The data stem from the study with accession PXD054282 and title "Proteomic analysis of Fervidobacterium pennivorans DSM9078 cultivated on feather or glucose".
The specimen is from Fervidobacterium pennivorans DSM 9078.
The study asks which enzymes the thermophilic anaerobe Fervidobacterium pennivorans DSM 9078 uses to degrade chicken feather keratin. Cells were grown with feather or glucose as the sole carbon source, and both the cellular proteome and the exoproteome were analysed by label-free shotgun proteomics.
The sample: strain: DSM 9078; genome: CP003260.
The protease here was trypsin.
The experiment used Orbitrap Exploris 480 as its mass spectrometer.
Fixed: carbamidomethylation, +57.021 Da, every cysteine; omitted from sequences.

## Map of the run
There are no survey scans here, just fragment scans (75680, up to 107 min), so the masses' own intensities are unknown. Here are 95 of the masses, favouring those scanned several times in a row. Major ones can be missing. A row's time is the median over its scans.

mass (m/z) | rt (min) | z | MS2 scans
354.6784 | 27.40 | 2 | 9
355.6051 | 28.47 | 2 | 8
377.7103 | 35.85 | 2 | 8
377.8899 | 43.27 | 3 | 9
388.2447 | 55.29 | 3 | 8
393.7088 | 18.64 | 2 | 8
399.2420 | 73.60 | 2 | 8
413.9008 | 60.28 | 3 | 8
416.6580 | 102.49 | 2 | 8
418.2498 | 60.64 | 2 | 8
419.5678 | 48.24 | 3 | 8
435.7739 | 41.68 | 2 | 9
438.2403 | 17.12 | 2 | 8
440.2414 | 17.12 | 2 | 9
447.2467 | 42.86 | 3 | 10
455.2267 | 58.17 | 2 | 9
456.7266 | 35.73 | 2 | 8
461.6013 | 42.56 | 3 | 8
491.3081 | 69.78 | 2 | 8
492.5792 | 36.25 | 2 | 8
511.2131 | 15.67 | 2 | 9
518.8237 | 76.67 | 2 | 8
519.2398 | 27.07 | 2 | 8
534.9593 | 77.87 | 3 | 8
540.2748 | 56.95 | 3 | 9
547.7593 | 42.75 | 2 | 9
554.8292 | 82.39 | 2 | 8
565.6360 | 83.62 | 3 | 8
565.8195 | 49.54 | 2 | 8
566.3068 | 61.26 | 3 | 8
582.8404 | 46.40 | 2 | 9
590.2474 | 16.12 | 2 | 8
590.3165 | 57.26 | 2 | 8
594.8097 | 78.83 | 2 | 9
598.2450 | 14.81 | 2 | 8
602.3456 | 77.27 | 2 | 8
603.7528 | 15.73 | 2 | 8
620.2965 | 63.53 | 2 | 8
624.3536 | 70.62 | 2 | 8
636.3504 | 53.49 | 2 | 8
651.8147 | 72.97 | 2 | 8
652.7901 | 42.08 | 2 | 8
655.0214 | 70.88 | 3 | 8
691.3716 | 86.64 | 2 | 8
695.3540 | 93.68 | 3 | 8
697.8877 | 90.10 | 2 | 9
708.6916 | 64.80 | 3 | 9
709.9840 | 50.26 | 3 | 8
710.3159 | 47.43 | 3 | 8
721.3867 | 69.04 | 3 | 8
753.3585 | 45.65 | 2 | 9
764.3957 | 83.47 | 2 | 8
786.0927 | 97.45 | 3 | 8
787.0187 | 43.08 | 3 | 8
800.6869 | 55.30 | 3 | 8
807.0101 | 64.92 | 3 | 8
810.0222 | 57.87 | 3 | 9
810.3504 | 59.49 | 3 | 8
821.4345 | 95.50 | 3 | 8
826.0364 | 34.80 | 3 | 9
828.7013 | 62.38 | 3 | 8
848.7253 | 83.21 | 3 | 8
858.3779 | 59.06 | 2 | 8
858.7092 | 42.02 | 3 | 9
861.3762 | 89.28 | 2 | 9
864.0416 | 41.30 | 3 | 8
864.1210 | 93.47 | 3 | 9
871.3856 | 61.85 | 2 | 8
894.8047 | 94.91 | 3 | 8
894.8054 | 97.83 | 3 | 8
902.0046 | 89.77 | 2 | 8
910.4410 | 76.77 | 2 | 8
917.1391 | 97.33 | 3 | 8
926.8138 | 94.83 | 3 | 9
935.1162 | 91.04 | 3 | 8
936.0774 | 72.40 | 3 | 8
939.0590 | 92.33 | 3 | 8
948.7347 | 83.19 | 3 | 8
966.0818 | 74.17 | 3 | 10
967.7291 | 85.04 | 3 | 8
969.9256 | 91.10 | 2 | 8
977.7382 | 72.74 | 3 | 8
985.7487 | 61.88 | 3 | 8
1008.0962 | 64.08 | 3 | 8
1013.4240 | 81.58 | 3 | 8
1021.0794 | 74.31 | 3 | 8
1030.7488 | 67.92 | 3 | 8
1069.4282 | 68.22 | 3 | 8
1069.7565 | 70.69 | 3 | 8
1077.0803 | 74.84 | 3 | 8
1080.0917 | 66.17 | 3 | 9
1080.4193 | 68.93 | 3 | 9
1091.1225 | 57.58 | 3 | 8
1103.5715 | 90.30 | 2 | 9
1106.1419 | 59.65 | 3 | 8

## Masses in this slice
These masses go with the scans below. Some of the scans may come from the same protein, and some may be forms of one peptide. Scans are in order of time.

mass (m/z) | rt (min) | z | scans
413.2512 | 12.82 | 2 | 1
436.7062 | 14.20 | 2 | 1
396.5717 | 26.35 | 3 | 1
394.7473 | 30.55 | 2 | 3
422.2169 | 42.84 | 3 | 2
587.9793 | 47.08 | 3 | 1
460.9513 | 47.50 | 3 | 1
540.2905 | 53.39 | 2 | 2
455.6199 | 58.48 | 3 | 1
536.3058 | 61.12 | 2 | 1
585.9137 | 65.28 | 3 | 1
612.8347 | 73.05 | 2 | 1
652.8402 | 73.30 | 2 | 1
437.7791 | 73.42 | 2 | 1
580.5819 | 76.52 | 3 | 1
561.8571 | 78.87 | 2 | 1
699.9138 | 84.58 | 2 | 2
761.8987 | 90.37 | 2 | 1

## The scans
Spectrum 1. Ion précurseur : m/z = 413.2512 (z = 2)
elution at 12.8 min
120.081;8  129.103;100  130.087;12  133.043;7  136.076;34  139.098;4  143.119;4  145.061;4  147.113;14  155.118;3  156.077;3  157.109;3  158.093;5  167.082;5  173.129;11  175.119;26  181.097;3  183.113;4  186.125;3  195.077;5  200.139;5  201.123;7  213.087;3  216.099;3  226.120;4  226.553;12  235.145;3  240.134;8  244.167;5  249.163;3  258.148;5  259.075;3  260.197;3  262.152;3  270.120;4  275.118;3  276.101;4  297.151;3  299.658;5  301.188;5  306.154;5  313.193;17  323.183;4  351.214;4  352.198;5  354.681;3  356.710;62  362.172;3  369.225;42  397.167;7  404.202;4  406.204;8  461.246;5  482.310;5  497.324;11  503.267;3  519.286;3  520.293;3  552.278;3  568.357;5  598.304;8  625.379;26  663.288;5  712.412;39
Ion assignments: y1 (175.119) | y3 (369.225) | y4 (497.324) | y4++ (249.163) | y5 (568.357) | y6 (625.379) | y6++ (313.193) | y7 (712.412) | y7++ (356.710) | b2 (201.123) | b3 (258.148) | y1-H2O (157.109) | y1-NH3 (158.093) | y3-H2O (351.214) | y3-NH3 (352.198) | b2-H2O (183.113) | b3-H2O (240.134) | a2 (173.129) | internal-SG (145.061) | internal-AK (200.139) | internal-SGA (216.099)
Assignment: ISGAKPPR (high, 99%)

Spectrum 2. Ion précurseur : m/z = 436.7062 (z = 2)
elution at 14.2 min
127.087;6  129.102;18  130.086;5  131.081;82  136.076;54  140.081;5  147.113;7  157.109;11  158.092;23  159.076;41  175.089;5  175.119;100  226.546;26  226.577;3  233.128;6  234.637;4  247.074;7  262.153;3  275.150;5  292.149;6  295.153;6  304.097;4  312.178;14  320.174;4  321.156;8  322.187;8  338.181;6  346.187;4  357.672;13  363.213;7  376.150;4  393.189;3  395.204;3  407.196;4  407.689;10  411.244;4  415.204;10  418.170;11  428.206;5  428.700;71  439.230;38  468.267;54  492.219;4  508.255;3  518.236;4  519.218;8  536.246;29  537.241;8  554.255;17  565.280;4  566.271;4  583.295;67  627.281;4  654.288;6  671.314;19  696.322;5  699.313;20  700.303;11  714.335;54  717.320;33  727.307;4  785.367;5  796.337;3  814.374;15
Ion assignments: y1 (175.119) | y2 (312.178) | y3 (411.244) | y4 (468.267) | y4++ (234.637) | y5 (583.295) | y5++ (292.149) | y6 (714.335) | y6++ (357.672) | y7 (785.367) | y7++ (393.189) | b2 (159.076) | y1-H2O (157.109) | y1-NH3 (158.092) | y2-NH3 (295.153) | y5-H2O (565.280) | y5-NH3 (566.271) | y6-H2O (696.322) | a2 (131.081) | internal-MD (247.074) | internal-MDG (304.097)
Assignment: SAMDGVHR (high, 99%)

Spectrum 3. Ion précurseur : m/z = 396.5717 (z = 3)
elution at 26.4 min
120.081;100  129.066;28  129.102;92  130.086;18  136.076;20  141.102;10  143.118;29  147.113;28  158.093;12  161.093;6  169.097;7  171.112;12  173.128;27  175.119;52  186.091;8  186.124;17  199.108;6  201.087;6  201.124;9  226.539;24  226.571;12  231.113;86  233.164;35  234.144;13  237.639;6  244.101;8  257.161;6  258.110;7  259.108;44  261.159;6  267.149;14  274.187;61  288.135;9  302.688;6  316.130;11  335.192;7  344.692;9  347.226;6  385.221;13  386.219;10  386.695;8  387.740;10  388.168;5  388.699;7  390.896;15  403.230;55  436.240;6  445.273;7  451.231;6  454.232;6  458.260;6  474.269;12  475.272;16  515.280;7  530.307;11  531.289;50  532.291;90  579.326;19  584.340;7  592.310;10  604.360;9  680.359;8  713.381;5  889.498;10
Ion assignments: y1 (147.113) | y2 (234.144) | y3 (347.226) | y5 (604.360) | y5++ (302.688) | y7++ (387.740) | y8 (889.498) | y10++ (530.307) | b2 (186.124) | b6 (584.340) | y1-H2O (129.102) | y1-NH3 (130.086) | y4-H2O (458.260) | y8-H2O++ (436.240) | b2-NH3 (169.097) | b3-H2O++ (141.102) | b4-NH3++ (199.108) | b5-NH3 (454.232) | precursor-NH3+++ (390.896)
Assignment: KGLDGLKEISK (high, 99%)

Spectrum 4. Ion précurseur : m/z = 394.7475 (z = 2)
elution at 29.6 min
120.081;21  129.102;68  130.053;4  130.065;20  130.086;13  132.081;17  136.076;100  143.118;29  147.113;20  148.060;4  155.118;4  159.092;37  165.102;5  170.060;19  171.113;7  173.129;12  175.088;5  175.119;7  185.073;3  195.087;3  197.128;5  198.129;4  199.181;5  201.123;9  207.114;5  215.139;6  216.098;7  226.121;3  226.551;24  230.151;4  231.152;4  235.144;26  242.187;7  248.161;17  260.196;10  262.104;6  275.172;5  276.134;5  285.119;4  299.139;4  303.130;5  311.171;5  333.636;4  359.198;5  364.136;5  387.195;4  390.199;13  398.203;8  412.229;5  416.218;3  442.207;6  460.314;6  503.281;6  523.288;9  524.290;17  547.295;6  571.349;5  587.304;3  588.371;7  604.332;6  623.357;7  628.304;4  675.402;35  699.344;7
Ion assignments: y1 (147.113) | y2 (260.196) | y4 (460.314) | y5 (588.371) | y6 (675.402) | b2 (201.123) | b4 (416.218) | y1-H2O (129.102) | y1-NH3 (130.086) | y2-H2O (242.187) | y5-NH3 (571.349) | b3-H2O (311.171) | b4-H2O (398.203) | a2 (173.129)
Assignment: LSQSIIK (fairly high, 95%)

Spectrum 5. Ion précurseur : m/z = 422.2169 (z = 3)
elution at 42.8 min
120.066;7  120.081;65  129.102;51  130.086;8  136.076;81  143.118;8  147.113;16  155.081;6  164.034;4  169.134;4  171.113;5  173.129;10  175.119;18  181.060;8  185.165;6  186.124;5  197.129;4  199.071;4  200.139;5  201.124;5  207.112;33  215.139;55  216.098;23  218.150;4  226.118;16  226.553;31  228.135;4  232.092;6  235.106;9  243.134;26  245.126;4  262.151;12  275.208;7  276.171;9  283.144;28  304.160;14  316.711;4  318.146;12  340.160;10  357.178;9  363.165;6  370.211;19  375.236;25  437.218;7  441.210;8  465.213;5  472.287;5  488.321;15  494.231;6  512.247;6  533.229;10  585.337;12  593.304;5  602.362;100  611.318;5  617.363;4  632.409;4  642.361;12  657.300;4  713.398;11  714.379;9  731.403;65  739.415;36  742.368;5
Ion assignments: y1 (147.113) | y2 (275.208) | y4 (585.337) | y5 (642.361) | y6 (739.415) | y6++ (370.211) | b2 (216.098) | b3 (363.165) | y1-H2O (129.102) | y1-NH3 (130.086) | b2-NH3 (199.071) | internal-YPG (318.146) | internal-FYPG (465.213) | internal-PGYFK (593.304) | immonium F (120.081) | immonium Y (136.076)
Assignment: SQFYPGYFKK (high, 99%)

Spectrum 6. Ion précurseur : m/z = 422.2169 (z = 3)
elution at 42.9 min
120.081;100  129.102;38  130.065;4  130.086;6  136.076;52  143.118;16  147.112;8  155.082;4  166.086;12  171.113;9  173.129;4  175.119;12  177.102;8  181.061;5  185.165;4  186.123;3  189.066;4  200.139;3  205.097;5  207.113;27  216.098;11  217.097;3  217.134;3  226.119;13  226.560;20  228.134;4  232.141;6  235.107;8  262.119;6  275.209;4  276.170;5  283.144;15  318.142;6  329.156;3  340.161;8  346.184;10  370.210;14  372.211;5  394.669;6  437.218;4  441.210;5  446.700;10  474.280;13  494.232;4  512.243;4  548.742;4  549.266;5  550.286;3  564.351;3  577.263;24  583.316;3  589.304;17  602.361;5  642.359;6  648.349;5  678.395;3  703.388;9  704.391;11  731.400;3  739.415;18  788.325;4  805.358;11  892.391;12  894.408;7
Same precursor as scan 5 and at about the same time. Recurring here: scan 5's b2, y1, y2, y5, y6 and y6++.
Ion assignments: y1 (147.112) | y2 (275.209) | y5 (642.359) | y6 (739.415) | y6++ (370.210) | y9++ (589.304) | b2 (216.098) | y1-H2O (129.102) | y1-NH3 (130.086) | internal-YPG (318.142) | immonium F (120.081) | immonium Y (136.076)
Assignment: SQFYPGYFKK (high, 99%)

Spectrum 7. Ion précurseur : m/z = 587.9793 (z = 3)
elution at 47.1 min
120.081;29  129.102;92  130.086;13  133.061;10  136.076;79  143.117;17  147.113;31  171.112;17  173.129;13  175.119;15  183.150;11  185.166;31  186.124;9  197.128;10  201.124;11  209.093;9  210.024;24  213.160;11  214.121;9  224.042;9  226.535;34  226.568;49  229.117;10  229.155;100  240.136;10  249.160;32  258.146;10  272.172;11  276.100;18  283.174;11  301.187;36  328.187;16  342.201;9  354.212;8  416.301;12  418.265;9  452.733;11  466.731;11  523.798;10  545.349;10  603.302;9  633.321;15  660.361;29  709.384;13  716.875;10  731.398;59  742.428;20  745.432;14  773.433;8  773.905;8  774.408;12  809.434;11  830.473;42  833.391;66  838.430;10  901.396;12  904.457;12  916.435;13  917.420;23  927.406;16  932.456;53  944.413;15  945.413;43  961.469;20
Ion assignments: y1 (147.113) | y3 (416.301) | y4 (545.349) | y5 (660.361) | y6 (731.398) | y7 (830.473) | y15++ (809.434) | b9 (833.391) | b10 (932.456) | b10++ (466.731) | y1-H2O (129.102) | y1-NH3 (130.086) | a10 (904.457) | immonium F (120.081)
Assignment: SGEAGRGFAVVADEIRK (high, 99%)

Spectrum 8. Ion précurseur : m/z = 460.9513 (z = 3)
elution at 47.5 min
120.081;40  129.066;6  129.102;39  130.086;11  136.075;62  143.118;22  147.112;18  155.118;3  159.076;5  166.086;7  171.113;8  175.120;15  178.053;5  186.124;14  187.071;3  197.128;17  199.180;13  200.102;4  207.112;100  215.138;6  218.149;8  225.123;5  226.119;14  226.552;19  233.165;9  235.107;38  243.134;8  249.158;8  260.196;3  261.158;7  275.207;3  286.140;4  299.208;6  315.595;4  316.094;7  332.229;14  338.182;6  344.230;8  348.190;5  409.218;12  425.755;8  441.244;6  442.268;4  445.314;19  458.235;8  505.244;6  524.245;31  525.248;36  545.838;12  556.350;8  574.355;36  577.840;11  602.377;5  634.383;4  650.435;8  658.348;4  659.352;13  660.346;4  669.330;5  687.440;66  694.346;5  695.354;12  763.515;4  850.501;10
Ion assignments: y1 (147.112) | y3 (261.158) | y5 (505.244) | y11++ (577.840) | y12++ (634.383) | b6 (650.435) | b7 (763.515) | y1-H2O (129.102) | y1-NH3 (130.086) | y2-H2O (186.124) | y5-CH4SO (441.244) | y11-CH4SO++ (545.838) | a2 (199.180)
Assignment: IIVARPLIPM[Oxidation]GGK (fairly high, 90%)

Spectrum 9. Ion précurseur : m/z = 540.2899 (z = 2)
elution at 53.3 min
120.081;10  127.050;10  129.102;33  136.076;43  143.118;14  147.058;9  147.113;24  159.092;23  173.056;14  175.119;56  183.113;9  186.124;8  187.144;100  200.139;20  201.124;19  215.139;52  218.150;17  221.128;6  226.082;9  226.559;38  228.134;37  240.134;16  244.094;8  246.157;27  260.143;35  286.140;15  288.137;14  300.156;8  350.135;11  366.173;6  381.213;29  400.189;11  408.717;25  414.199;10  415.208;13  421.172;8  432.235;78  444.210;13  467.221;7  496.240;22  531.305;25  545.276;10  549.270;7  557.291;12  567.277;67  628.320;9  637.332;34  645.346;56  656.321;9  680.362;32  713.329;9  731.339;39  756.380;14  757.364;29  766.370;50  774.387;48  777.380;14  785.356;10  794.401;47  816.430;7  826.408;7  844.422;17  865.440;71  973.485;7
Ion assignments: y1 (175.119) | y3 (467.221) | y5 (637.332) | y6 (766.370) | y7 (865.440) | b2 (215.139) | a2 (187.144) | internal-EGL (300.156) | immonium Y (136.076)
Assignment: TLVEGLYER (high, 99%)
Probably co-isolated: GDINIADYAK/2 at m/z 540.27, with y1 (147.113) | b2 (173.056) | y2 (218.150) | b3 (286.140) | y3 (381.213) | y4 (496.240) | y5 (567.277) | y6 (680.362) | y7 (794.401)

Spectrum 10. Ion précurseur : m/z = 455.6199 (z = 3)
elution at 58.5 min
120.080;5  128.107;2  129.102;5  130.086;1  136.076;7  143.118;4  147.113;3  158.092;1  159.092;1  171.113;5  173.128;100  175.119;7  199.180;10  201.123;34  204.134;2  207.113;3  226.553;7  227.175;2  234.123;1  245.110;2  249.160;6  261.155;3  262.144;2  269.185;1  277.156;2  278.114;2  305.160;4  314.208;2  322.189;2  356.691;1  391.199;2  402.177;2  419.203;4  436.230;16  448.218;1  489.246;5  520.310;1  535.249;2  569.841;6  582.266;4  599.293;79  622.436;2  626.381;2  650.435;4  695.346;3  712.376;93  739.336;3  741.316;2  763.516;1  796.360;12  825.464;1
Relative to scan 8, this peptide measures about 15.99 Da lighter. Recurring here: scan 8's b6, b7, y1 and y3. Shifted by that mass, divided by the ion's charge: that scan's y5 to 489.246, y11++ to 569.841, y12++ to 626.381.
Ion assignments: y1 (147.113) | y2 (204.134) | y3 (261.155) | y5 (489.246) | y10++ (520.310) | y11++ (569.841) | y12++ (626.381) | b2 (227.175) | b6 (650.435) | b7 (763.516) | y1-H2O (129.102) | y1-NH3 (130.086) | a2 (199.180) | a6 (622.436)
Assignment: IIVARPLIPMGGK (fairly high, 90%)
Probably co-isolated: LGGFSWDK/2 at m/z 455.23, with b2 (171.113) | y3 (448.218) | y4 (535.249) | y6 (739.336) | y7 (796.360)

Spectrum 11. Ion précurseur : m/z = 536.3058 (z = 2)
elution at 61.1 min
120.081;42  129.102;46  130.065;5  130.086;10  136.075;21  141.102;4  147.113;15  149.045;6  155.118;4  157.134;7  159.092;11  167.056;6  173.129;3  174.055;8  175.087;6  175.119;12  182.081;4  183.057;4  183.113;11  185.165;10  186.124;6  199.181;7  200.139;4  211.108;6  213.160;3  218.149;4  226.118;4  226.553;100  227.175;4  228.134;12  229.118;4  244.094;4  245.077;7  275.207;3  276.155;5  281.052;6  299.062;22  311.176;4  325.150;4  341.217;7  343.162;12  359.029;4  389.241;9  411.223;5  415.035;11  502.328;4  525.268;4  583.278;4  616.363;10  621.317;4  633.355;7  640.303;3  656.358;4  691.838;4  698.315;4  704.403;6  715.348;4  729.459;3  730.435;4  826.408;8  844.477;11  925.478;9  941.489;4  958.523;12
Ion assignments: y1 (147.113) | y2 (276.155) | y3 (389.241) | y4 (502.328) | y5 (616.363) | y6 (729.459) | y7 (844.477) | y8 (958.523) | b2 (228.134) | b3 (343.162) | y1-H2O (129.102) | y1-NH3 (130.086) | y8-NH3 (941.489) | b2-NH3 (211.108) | b3-H2O (325.150) | a2 (200.139) | internal-LNL (341.217)
Assignment: LNDLNLLEK (high, 99%)

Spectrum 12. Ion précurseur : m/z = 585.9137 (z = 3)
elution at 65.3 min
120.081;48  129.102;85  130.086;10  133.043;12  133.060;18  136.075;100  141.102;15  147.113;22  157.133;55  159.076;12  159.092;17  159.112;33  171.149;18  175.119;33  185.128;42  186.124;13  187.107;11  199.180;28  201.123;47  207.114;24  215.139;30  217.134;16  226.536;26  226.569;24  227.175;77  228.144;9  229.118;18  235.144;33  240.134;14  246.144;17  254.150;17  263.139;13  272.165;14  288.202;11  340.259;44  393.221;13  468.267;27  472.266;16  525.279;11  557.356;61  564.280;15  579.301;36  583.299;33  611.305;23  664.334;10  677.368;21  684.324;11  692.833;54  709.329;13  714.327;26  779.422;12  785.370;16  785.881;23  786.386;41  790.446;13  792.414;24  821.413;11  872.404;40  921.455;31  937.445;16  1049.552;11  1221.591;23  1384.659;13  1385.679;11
Against scan 2, the neutral mass is about 883.32 Da heavier. Recurring here: scan 2's y1, y4, y5 and y7.
Ion assignments: y1 (175.119) | y4 (468.267) | y5 (583.299) | y7 (785.370) | y8 (872.404) | immonium F (120.081) | immonium C(cam) (133.043)
Assignment: DNCM[Oxidation]SFLSAMDGVHR (fairly high, 90%)
Probably co-isolated: LASVYGDKENVWAFR/3 at m/z 585.63, with b2 (185.128) | y3 (393.221) | y4 (579.301) | y6 (792.414) | y7 (921.455) | y8 (1049.552) | y10 (1221.591) | y11 (1384.659)

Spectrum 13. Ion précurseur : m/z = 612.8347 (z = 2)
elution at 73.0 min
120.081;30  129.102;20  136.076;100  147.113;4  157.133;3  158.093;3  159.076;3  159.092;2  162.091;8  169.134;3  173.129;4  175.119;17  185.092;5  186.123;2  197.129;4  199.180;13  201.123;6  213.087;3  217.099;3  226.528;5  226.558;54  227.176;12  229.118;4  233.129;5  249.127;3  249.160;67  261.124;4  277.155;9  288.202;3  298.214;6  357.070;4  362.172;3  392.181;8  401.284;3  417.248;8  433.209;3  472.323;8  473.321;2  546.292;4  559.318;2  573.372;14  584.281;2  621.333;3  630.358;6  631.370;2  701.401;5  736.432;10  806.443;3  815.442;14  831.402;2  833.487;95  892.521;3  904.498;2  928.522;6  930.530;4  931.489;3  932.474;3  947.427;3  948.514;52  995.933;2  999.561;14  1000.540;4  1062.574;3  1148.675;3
Ion assignments: y1 (175.119) | y2 (288.202) | y3 (401.284) | y4 (472.323) | y5 (573.372) | y6 (736.432) | y7 (833.487) | y7++ (417.248) | y8 (948.514) | b2 (277.155) | b3 (392.181) | y1-NH3 (158.093) | y8-NH3 (931.489) | a2 (249.160) | internal-DP-CO (185.092) | internal-II-CO (199.180) | internal-ID-CO (201.123) | internal-DP (213.087) | internal-II (227.176) | internal-ID (229.118) | internal-PY-CO (233.129) | internal-PY (261.124) | internal-AII (298.214) | internal-PYT (362.172) | internal-PYTA (433.209) | internal-PYTAI (546.292) | immonium Y (136.076)
Assignment: YIDPYTAIIR (high, 99%)

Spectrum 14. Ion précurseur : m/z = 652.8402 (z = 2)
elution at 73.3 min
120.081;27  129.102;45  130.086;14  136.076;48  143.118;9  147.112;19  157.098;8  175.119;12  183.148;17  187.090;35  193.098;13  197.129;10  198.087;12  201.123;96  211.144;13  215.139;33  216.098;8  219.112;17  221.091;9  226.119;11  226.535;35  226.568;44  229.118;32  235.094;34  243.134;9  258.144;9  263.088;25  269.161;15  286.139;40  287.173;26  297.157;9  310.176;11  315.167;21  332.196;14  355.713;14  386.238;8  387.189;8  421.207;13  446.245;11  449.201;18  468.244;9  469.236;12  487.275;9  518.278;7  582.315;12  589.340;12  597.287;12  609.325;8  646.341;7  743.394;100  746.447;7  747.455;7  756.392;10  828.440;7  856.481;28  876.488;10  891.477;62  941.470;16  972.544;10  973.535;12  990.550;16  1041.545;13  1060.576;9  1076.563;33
Ion assignments: y1 (147.112) | y4 (518.278) | y6 (646.341) | y7 (743.394) | y8 (856.481) | y10 (1076.563) | b2 (229.118) | b3 (286.139) | b4 (449.201) | y1-H2O (129.102) | y1-NH3 (130.086) | y3-H2O (387.189) | a2 (201.123) | a3 (258.144) | a4 (421.207) | internal-PGA (226.119) | internal-PGALE (468.244) | internal-PGALEE (597.287) | immonium Y (136.076)
Assignment: DIGYLPGALEEK (high, 99%)
Probably co-isolated: GTGVVPLEELYK/2 at m/z 652.86, with b3 (216.098) | y2 (310.176) | b4 (315.167) | y7 (891.477) | y8 (990.550)

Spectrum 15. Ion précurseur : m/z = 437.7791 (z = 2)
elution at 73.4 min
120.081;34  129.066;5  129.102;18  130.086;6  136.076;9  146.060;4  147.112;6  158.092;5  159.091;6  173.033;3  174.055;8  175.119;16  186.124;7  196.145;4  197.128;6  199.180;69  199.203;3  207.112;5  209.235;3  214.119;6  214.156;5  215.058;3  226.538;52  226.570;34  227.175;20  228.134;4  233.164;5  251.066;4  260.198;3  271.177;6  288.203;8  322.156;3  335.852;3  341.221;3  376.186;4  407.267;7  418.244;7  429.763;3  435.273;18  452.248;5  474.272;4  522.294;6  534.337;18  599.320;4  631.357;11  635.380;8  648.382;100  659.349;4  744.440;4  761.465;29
Ion assignments: y1 (175.119) | y2 (288.203) | y3 (435.273) | y4 (534.337) | y5 (648.382) | y6 (761.465) | b2 (227.175) | b3 (341.221) | y1-NH3 (158.092) | y2-NH3 (271.177) | y3-NH3 (418.244) | y5-NH3 (631.357) | y6-NH3 (744.440) | a2 (199.180) | internal-NV-CO (186.124) | internal-NV (214.119) | internal-LN (228.134) | internal-LNVF (474.272) | immonium F (120.081)
Assignment: LLNVFLR (high, 99%)

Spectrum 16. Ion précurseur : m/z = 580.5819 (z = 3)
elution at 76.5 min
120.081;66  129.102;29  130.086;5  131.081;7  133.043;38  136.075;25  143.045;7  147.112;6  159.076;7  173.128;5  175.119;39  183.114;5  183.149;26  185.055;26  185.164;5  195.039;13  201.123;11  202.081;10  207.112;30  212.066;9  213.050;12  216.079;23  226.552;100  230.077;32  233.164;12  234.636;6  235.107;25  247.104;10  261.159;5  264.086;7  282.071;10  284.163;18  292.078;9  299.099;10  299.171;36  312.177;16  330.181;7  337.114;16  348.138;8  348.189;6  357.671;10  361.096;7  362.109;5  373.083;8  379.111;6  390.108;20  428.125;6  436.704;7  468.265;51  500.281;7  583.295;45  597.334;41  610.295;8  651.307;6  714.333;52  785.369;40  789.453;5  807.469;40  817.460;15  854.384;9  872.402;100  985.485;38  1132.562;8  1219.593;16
Against scan 12, the neutral mass is about 16.00 Da lighter. Shared peaks include that scan's y1, y4, y5, y7 and y8.
Ion assignments: y1 (175.119) | y2 (312.177) | y4 (468.265) | y4++ (234.636) | y5 (583.295) | y6 (714.333) | y6++ (357.671) | y7 (785.369) | y8 (872.402) | y8++ (436.704) | y9 (985.485) | y10 (1132.562) | y11 (1219.593) | y11++ (610.295) | b2 (230.077) | b3 (390.108) | y8-H2O (854.384) | b2-H2O (212.066) | b2-NH3 (213.050) | b3-NH3 (373.083) | a2 (202.081) | a3 (362.109) | internal-SA-CO (131.081) | internal-SA (159.076) | internal-LS-CO (173.128) | internal-LS-H2O (183.114) | internal-LS (201.123) | internal-SF-CO (207.112) | internal-FL-CO (233.164) | internal-SF (235.107) | internal-FL (261.159) | internal-CM (292.078) | internal-SFL-H2O (330.181) | internal-SFL (348.189) | internal-CMS (379.111) | immonium F (120.081) | immonium C(cam) (133.043)
Assignment: DNCMSFLSAMDGVHR (high, 99%)

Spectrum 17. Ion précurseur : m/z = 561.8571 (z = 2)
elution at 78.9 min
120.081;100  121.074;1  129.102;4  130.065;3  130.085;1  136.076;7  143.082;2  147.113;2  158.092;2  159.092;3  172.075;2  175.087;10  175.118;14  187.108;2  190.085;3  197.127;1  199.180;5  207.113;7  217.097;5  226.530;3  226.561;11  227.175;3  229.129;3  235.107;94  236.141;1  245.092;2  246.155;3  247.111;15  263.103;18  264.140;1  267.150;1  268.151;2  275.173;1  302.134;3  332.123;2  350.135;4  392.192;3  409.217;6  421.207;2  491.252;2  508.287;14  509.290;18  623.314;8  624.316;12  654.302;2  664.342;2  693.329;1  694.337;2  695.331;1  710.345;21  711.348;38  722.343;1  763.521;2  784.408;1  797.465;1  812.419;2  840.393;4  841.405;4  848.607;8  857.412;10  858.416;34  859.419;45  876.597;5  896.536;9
Ion assignments: y2 (247.111) | y7 (797.465) | y8 (896.536) | b2 (227.175) | b7 (763.521) | b8 (876.597) | a2 (199.180) | a8 (848.607)
Assignment: IIVARPLIPM (very low, 30%)

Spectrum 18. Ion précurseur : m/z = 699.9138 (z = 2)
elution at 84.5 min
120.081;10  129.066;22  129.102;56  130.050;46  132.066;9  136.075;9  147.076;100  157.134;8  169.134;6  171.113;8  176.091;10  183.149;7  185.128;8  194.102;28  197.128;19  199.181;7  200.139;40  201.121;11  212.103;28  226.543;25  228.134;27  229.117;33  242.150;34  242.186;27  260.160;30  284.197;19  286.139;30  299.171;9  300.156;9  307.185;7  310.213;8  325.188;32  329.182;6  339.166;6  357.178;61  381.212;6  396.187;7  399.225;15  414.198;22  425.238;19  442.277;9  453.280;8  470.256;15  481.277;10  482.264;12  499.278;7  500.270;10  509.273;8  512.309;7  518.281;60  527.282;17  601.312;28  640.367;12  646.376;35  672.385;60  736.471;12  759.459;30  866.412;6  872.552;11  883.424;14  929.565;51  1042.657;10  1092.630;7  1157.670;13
Ion assignments: no assignments
Assignment: no peptide assigned

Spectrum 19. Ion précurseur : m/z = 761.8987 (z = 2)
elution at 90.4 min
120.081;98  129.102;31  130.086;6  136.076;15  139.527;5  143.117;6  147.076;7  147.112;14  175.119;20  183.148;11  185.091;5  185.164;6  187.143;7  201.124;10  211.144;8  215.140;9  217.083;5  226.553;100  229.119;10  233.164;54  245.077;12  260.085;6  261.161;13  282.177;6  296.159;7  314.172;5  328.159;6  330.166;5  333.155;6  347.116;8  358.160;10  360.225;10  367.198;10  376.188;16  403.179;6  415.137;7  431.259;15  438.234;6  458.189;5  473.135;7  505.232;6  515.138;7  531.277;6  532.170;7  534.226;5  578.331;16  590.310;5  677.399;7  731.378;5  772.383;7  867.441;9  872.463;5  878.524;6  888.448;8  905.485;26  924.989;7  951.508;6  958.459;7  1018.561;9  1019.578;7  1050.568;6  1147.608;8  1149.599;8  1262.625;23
Ion assignments: y1 (147.112) | y3 (360.225) | y4 (431.259) | y5 (578.331) | y6 (677.399) | y8 (905.485) | y9 (1018.561) | y10 (1147.608) | y11 (1262.625) | b2 (261.161) | b3 (376.188) | b4 (505.232) | y1-H2O (129.102) | y1-NH3 (130.086) | y8-NH3 (888.448) | a2 (233.164) | internal-LD-CO (201.124) | internal-DE-CO (217.083) | internal-LD (229.119) | internal-DE (245.077) | internal-FAN (333.155) | internal-LDE (358.160) | immonium F (120.081)
Assignment: FLDEINNVFANVK (high, 99%)

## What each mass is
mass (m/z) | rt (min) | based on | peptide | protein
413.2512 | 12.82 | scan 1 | ISGAKPPR | Methyl-accepting chemotaxis protein (H9UAL6)
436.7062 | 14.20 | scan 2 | SAMDGVHR | Methyl-accepting chemotaxis protein (H9UAL6)
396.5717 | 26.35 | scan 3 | KGLDGLKEISK | Methyl-accepting chemotaxis protein (H9UAL6)
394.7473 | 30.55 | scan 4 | LSQSIIK | Methyl-accepting chemotaxis protein (H9UAL6)
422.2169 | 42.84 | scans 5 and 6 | SQFYPGYFKK | Methyl-accepting chemotaxis protein (H9UAL6)
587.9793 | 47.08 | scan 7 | SGEAGRGFAVVADEIRK | Methyl-accepting chemotaxis protein (H9UAL6)
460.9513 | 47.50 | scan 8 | IIVARPLIPM[Oxidation]GGK | PhoH family protein (H9UCA9)
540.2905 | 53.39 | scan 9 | TLVEGLYER | PhoH family protein (H9UCA9)
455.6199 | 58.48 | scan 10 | IIVARPLIPMGGK | PhoH family protein (H9UCA9)
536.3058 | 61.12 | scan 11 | LNDLNLLEK | Hydrolase or acyltransferase of alpha/beta superfamily (H9UE10)
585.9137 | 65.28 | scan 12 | DNCM[Oxidation]SFLSAMDGVHR | Methyl-accepting chemotaxis protein (H9UAL6)
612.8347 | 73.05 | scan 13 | YIDPYTAIIR | Methyl-accepting chemotaxis protein (H9UAL6)
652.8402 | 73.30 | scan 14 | DIGYLPGALEEK | PhoH family protein (H9UCA9)
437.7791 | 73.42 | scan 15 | LLNVFLR | Hydrolase or acyltransferase of alpha/beta superfamily (H9UE10)
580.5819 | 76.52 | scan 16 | DNCMSFLSAMDGVHR | Methyl-accepting chemotaxis protein (H9UAL6)
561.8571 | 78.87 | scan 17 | IIVARPLIPM (only a guess) | PhoH family protein (H9UCA9), if the peptide is right
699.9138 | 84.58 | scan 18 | not assigned | -
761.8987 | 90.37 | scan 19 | FLDEINNVFANVK | Methyl-accepting chemotaxis protein (H9UAL6)

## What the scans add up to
- Scans 1, 2, 3, 4, 5, 6, 7, 12, 13, 16 and 19: 9 peptides of Methyl-accepting chemotaxis protein (Ferpe_0419, H9UAL6). These scans cover residues 79-103, 109-116, 121-130, 251-261, 448-464, 490-496 and 574-586 of its 604 residues.
- Scans 8, 9, 10 and 14: 3 peptides of PhoH family protein (Ferpe_1045, H9UCA9). These scans cover residues 248-281 of its 412 residues. Scan 17 may belong here too.
- Scans 11 and 15: 2 peptides of Hydrolase or acyltransferase of alpha/beta superfamily (Ferpe_1695, H9UE10). These scans cover residues 195-210 of its 277 residues.